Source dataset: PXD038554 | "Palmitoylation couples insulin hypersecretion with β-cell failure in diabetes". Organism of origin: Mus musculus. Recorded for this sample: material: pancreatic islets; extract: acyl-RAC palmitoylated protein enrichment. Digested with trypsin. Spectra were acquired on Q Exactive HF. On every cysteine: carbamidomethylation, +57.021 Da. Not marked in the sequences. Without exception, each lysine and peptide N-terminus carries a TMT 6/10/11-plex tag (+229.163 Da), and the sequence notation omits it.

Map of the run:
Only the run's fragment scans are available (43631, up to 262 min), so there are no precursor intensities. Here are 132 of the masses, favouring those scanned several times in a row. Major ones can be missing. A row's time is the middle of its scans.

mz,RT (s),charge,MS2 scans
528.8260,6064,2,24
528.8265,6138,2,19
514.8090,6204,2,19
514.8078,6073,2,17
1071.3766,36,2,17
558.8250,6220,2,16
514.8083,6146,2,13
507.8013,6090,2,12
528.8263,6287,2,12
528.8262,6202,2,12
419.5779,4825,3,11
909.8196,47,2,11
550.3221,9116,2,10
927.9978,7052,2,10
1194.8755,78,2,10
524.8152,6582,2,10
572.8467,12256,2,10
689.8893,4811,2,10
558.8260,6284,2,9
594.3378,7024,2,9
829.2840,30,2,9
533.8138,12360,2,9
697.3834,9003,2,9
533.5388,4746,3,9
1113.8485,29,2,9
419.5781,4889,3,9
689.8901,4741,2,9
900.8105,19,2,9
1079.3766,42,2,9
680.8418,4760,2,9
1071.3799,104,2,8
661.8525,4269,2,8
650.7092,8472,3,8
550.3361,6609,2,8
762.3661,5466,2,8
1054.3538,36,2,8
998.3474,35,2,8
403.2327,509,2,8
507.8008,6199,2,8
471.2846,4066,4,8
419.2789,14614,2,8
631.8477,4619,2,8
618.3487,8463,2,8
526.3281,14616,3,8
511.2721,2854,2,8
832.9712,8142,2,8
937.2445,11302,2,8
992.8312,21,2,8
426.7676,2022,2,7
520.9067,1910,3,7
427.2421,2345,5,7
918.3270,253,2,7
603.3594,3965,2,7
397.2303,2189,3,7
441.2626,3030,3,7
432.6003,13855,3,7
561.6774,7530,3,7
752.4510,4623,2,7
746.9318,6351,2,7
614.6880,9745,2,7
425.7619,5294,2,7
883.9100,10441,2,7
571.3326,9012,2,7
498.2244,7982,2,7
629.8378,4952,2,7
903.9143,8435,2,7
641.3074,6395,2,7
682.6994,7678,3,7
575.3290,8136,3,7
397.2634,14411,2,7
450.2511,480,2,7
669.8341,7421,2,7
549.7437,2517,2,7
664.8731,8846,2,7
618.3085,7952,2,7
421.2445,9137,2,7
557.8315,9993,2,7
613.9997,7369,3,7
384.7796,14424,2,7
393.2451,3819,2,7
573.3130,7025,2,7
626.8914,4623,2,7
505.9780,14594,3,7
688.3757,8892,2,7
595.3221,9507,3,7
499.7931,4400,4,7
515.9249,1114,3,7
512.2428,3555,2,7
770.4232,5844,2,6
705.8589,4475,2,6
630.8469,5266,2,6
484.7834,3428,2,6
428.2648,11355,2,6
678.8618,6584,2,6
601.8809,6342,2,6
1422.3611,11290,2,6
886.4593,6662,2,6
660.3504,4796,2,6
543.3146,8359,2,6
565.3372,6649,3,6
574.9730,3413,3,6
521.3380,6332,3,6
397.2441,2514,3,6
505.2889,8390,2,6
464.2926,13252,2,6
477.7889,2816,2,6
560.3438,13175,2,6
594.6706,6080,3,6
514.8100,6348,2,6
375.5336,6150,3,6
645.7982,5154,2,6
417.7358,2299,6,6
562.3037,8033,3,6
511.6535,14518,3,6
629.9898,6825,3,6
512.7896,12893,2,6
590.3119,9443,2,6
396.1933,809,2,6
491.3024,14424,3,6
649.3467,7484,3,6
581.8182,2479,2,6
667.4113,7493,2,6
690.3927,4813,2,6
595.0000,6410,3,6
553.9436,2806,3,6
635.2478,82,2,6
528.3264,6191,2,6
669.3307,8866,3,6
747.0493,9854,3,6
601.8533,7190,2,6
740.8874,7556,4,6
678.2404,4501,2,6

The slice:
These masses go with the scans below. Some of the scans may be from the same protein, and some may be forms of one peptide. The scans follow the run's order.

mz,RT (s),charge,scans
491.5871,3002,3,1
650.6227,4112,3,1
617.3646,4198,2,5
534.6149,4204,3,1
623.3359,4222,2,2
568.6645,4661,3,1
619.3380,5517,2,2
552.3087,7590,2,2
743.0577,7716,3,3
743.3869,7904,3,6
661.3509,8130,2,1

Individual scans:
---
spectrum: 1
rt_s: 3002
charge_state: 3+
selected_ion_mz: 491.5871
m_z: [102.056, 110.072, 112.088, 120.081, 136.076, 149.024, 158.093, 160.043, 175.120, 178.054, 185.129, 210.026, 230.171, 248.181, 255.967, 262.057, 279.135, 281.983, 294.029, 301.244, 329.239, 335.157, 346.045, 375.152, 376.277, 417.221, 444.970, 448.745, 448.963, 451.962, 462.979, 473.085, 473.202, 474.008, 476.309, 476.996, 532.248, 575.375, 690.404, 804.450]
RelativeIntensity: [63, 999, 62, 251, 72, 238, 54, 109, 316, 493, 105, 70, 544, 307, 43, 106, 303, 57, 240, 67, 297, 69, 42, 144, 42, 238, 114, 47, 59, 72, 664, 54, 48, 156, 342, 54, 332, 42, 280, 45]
Assignment: VFVDNHDNQR [99%]
Peak assignments:
mz,ion
110.072,imm(H)
112.088,imm(R-17)
120.081,imm(F)
158.093,y1-17
175.120,y1
230.171,intact tag
301.244,a1
329.239,b1
335.157,y5(2+)
417.221,y3
476.309,b2
532.248,y4
575.375,b3
690.404,b4
804.450,b5

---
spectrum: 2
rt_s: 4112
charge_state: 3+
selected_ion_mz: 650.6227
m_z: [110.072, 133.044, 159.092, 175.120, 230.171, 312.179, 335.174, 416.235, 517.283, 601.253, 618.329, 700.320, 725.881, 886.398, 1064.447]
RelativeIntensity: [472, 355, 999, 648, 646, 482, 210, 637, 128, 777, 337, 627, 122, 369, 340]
Assignment: ADTTCGNDWVCEHR [99%]
Peak assignments:
mz,ion
110.072,imm(H)
133.044,imm(C(cam))
159.092,imm(W)
175.120,y1
230.171,intact tag
312.179,y2
416.235,b2
517.283,b3
601.253,y4
618.329,b4
700.320,y5
886.398,y6
1064.447,b8

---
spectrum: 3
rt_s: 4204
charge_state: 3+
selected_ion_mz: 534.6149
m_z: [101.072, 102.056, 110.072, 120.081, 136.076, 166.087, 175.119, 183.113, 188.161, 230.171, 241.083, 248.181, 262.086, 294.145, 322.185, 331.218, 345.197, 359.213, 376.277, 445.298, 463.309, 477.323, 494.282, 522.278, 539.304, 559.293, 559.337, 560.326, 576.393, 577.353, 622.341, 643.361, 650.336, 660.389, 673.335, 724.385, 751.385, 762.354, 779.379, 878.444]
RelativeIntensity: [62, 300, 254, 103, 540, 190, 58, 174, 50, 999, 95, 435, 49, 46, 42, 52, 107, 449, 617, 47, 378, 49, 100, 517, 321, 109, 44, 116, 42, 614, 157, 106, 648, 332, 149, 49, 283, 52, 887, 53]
Assignment: EYQEVM[Oxidation]NSK [99%]
Peak assignments:
mz,ion
101.072,imm(Q)
102.056,imm(E)
136.076,imm(Y)
230.171,intact tag
262.086,internal-M[Oxidation]N
331.218,a1
359.213,b1
376.277,y1
445.298,y2-18
463.309,y2
494.282,a2
522.278,b2
559.337,y3-18
560.326,y3-17
577.353,y3
622.341,a3
650.336,b3
660.389,y4-64
724.385,y4
751.385,a4
762.354,b4-17
779.379,b4
878.444,b5

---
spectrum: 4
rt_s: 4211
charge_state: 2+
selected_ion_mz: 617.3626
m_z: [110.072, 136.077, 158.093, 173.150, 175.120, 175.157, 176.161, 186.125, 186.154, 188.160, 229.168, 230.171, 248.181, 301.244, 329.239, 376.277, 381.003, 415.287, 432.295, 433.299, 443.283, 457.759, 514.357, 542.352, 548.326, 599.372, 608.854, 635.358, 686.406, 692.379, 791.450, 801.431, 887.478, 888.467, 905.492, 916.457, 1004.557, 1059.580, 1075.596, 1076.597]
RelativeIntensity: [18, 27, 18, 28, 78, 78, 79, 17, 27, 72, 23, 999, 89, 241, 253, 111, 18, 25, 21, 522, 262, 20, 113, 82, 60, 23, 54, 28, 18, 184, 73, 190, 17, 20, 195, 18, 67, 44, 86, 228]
Assignment: VNVGSDGK [99%]
Peak assignments:
mz,ion
230.171,intact tag
301.244,a1
329.239,b1
376.277,y1
415.287,a2
433.299,y2
443.283,b2
514.357,a3
542.352,b3
548.326,y3
599.372,b4
608.854,prec-17(2+)
635.358,y4
686.406,b5
692.379,y5
791.450,y6
801.431,b6
887.478,y7-18
888.467,y7-17
905.492,y7

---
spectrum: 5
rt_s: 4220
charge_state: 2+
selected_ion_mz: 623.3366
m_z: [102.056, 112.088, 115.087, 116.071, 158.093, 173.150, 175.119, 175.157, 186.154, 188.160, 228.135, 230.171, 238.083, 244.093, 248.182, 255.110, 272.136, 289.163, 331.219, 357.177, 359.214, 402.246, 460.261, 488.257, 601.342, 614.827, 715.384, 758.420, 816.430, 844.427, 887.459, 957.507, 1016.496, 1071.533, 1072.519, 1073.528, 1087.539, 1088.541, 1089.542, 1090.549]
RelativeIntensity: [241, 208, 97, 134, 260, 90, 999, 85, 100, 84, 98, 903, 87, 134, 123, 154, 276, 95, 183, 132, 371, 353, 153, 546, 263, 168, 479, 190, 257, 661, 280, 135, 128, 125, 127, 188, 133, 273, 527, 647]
Assignment: EEINELNR [99%]
Peak assignments:
mz,ion
102.056,imm(E)
112.088,imm(R-17)
158.093,y1-17
175.119,y1
228.135,internal-IN
230.171,intact tag
244.093,internal-NE
272.136,y2-17
289.163,y2
331.219,a1
357.177,internal-EIN
359.214,b1
402.246,y3
460.261,a2
488.257,b2
601.342,b3
614.827,prec-17(2+)
715.384,b4
758.420,y6
816.430,a5
844.427,b5
887.459,y7
957.507,b6

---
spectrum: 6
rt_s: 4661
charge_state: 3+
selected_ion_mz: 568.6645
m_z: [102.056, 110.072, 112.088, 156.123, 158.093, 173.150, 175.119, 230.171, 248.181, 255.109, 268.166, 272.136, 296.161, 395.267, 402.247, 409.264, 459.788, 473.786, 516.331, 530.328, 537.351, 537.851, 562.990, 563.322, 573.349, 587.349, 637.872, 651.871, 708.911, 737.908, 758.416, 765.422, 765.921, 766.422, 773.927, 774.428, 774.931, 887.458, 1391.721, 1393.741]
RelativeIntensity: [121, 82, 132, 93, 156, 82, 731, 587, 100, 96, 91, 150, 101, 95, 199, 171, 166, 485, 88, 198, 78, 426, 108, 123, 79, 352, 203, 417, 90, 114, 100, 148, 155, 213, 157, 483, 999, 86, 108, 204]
Relative to scan 5, this peptide measures about 458.31 Da heavier. Shared peaks include that scan's y1, y3, y6 and y7.
Assignment: TKEEINELNR [99%]
Peak assignments:
mz,ion
102.056,imm(E)
112.088,imm(R-17)
158.093,y1-17
175.119,y1
230.171,intact tag
272.136,y2-17
402.247,y3
409.264,b3(2+)
473.786,b4(2+)
530.328,b5(2+)
562.990,prec-17(3+)
563.322,prec-17(3+) iso1
587.349,b6(2+)
651.871,b7(2+)
758.416,y6
887.458,y7

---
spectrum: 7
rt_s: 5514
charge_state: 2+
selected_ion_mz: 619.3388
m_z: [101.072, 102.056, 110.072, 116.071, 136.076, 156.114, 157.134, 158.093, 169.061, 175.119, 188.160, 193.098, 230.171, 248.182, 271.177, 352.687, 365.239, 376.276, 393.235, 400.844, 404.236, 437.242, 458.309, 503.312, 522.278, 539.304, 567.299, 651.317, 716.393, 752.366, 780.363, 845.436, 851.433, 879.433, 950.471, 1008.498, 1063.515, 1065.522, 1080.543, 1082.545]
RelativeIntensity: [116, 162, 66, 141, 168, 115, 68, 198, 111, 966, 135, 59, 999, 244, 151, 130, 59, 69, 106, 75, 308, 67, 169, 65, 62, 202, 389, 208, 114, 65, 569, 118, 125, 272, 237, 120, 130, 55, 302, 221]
Assignment: YEEEVALR [99%]
Peak assignments:
mz,ion
102.056,imm(E)
136.076,imm(Y)
158.093,y1-17
175.119,y1
230.171,intact tag
271.177,y2-17
365.239,a1
393.235,b1
458.309,y4
522.278,b2
651.317,b3
716.393,y6
752.366,a4
780.363,b4
845.436,y7
851.433,a5
879.433,b5
950.471,b6

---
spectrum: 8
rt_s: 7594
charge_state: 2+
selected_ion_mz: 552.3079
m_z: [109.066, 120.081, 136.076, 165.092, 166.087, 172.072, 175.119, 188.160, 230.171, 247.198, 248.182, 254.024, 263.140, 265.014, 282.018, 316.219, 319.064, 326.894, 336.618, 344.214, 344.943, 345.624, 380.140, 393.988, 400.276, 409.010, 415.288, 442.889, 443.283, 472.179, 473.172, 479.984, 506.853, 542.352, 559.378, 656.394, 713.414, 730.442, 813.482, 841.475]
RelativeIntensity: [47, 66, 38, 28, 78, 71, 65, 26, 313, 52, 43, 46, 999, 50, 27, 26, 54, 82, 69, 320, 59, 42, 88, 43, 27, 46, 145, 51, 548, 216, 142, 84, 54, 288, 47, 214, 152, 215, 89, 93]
Assignment: NVVNGQPF [99%]
Peak assignments:
mz,ion
120.081,imm(F)
166.087,y1
172.072,internal-NG
230.171,intact tag
263.140,y2
316.219,a1
344.214,b1
415.288,a2
443.283,b2
542.352,b3
656.394,b4
713.414,b5
813.482,a6
841.475,b6

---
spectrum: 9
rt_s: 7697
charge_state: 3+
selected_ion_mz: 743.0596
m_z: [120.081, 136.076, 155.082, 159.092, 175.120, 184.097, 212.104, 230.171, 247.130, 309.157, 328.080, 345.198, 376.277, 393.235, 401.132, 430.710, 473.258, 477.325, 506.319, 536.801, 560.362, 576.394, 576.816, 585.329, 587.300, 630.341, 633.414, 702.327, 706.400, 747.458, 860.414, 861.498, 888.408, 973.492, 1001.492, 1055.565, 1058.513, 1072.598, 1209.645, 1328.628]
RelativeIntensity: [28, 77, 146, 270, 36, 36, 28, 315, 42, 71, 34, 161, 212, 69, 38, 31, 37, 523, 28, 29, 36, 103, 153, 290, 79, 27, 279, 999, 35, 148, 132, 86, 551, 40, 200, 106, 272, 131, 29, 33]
Assignment: DQNDWIGPPNNNGVTK [99%]
Peak assignments:
mz,ion
155.082,internal-GP
159.092,imm(W)
212.104,internal-PN
230.171,intact tag
309.157,internal-PPN
345.198,b1
376.277,y1
473.258,b2
477.325,y2
536.801,y8(2+)
576.394,y3
576.816,y9-17(2+)
585.329,y9(2+)
587.300,b3
633.414,y4
702.327,b4
747.458,y5
860.414,a5
861.498,y6
888.408,b5
973.492,a6
1001.492,b6
1055.565,y8-17
1058.513,b7
1072.598,y8
1209.645,y10-17

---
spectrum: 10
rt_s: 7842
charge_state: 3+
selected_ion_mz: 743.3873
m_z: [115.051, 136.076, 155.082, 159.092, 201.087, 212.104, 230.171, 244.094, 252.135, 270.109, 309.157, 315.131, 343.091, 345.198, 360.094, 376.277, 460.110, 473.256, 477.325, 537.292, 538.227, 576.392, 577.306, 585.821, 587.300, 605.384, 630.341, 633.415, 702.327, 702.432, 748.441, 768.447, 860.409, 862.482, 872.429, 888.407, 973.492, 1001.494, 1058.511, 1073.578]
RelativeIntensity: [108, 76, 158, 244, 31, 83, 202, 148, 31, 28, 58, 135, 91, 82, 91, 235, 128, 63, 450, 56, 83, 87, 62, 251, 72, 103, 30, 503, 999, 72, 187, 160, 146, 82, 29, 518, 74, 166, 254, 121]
Compared with scan 9, this peptide measures about 0.98 Da heavier. Recurring here: that scan's b4, b5, b6, b7, y1, y2, y3 and y4. Moved by the same mass, divided by the ion's charge: scan 9's y5 to 748.441, y6 to 862.482, y8 to 1073.578, y8(2+) to 537.292, y9(2+) to 585.821.
Assignment: DQNDWIGPPNNN[Deamidated]GVTK [99%]
Peak assignments:
mz,ion
155.082,internal-GP
159.092,imm(W)
212.104,internal-PN
230.171,intact tag
252.135,internal-GPP
309.157,internal-PPN
345.198,b1
376.277,y1
473.256,b2
477.325,y2
537.292,y8(2+)
538.227,internal-PPNNN[Deamidated]
576.392,y3
577.306,y9-17(2+)
585.821,y9(2+)
587.300,b3
633.415,y4
702.327,b4
748.441,y5
860.409,a5
862.482,y6
888.407,b5
973.492,a6
1001.494,b6
1058.511,b7
1073.578,y8

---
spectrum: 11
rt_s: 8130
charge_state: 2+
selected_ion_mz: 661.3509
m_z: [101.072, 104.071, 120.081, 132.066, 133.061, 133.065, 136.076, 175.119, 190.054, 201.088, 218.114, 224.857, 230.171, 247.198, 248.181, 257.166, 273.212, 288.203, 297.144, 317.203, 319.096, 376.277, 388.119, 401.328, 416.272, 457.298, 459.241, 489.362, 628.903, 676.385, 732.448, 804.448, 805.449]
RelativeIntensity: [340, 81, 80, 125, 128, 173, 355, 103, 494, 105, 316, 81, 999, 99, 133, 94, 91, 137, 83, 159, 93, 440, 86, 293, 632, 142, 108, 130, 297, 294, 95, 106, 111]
Assignment: no confident match

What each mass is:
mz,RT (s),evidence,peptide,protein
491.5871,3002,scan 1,VFVDNHDNQR,Amy2a5 (or a close relative)
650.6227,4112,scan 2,ADTTCGNDWVCEHR,Amy2a5
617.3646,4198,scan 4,VNVGSDGK,Amy2a5
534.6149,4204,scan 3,EYQEVM[Oxidation]NSK,"Krt85 (or a close relative), a contaminant"
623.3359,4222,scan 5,EEINELNR,"Krt85 (or a close relative), a contaminant"
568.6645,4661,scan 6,TKEEINELNR,"Krt85 (or a close relative), a contaminant"
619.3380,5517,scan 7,YEEEVALR,"Krt85 (or a close relative), a contaminant"
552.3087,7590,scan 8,NVVNGQPF,Amy2a5 (or a close relative)
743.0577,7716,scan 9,DQNDWIGPPNNNGVTK,Amy2a5
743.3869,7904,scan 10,DQNDWIGPPNNN[Deamidated]GVTK,Amy2a5
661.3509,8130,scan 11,not assigned,-

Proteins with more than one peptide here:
- Scans 1, 2, 4, 8, 9 and 10: 5 peptides of Pancreatic alpha-amylase 2a5 (Amy2a5, P00688). These scans cover residues 306-315, 365-380, 386-399, 411-418 and 479-486 of its 508 residues. 2 of the peptides could also come from a close relative.
- Scans 3, 5, 6 and 7: 4 peptides of Keratin, type II cuticular Hb5 (Krt85, Q9Z2T6), a common contaminant. These scans cover residues 211-218, 335-344 and 405-413 of its 507 residues. 3 of the peptides could also come from a close relative.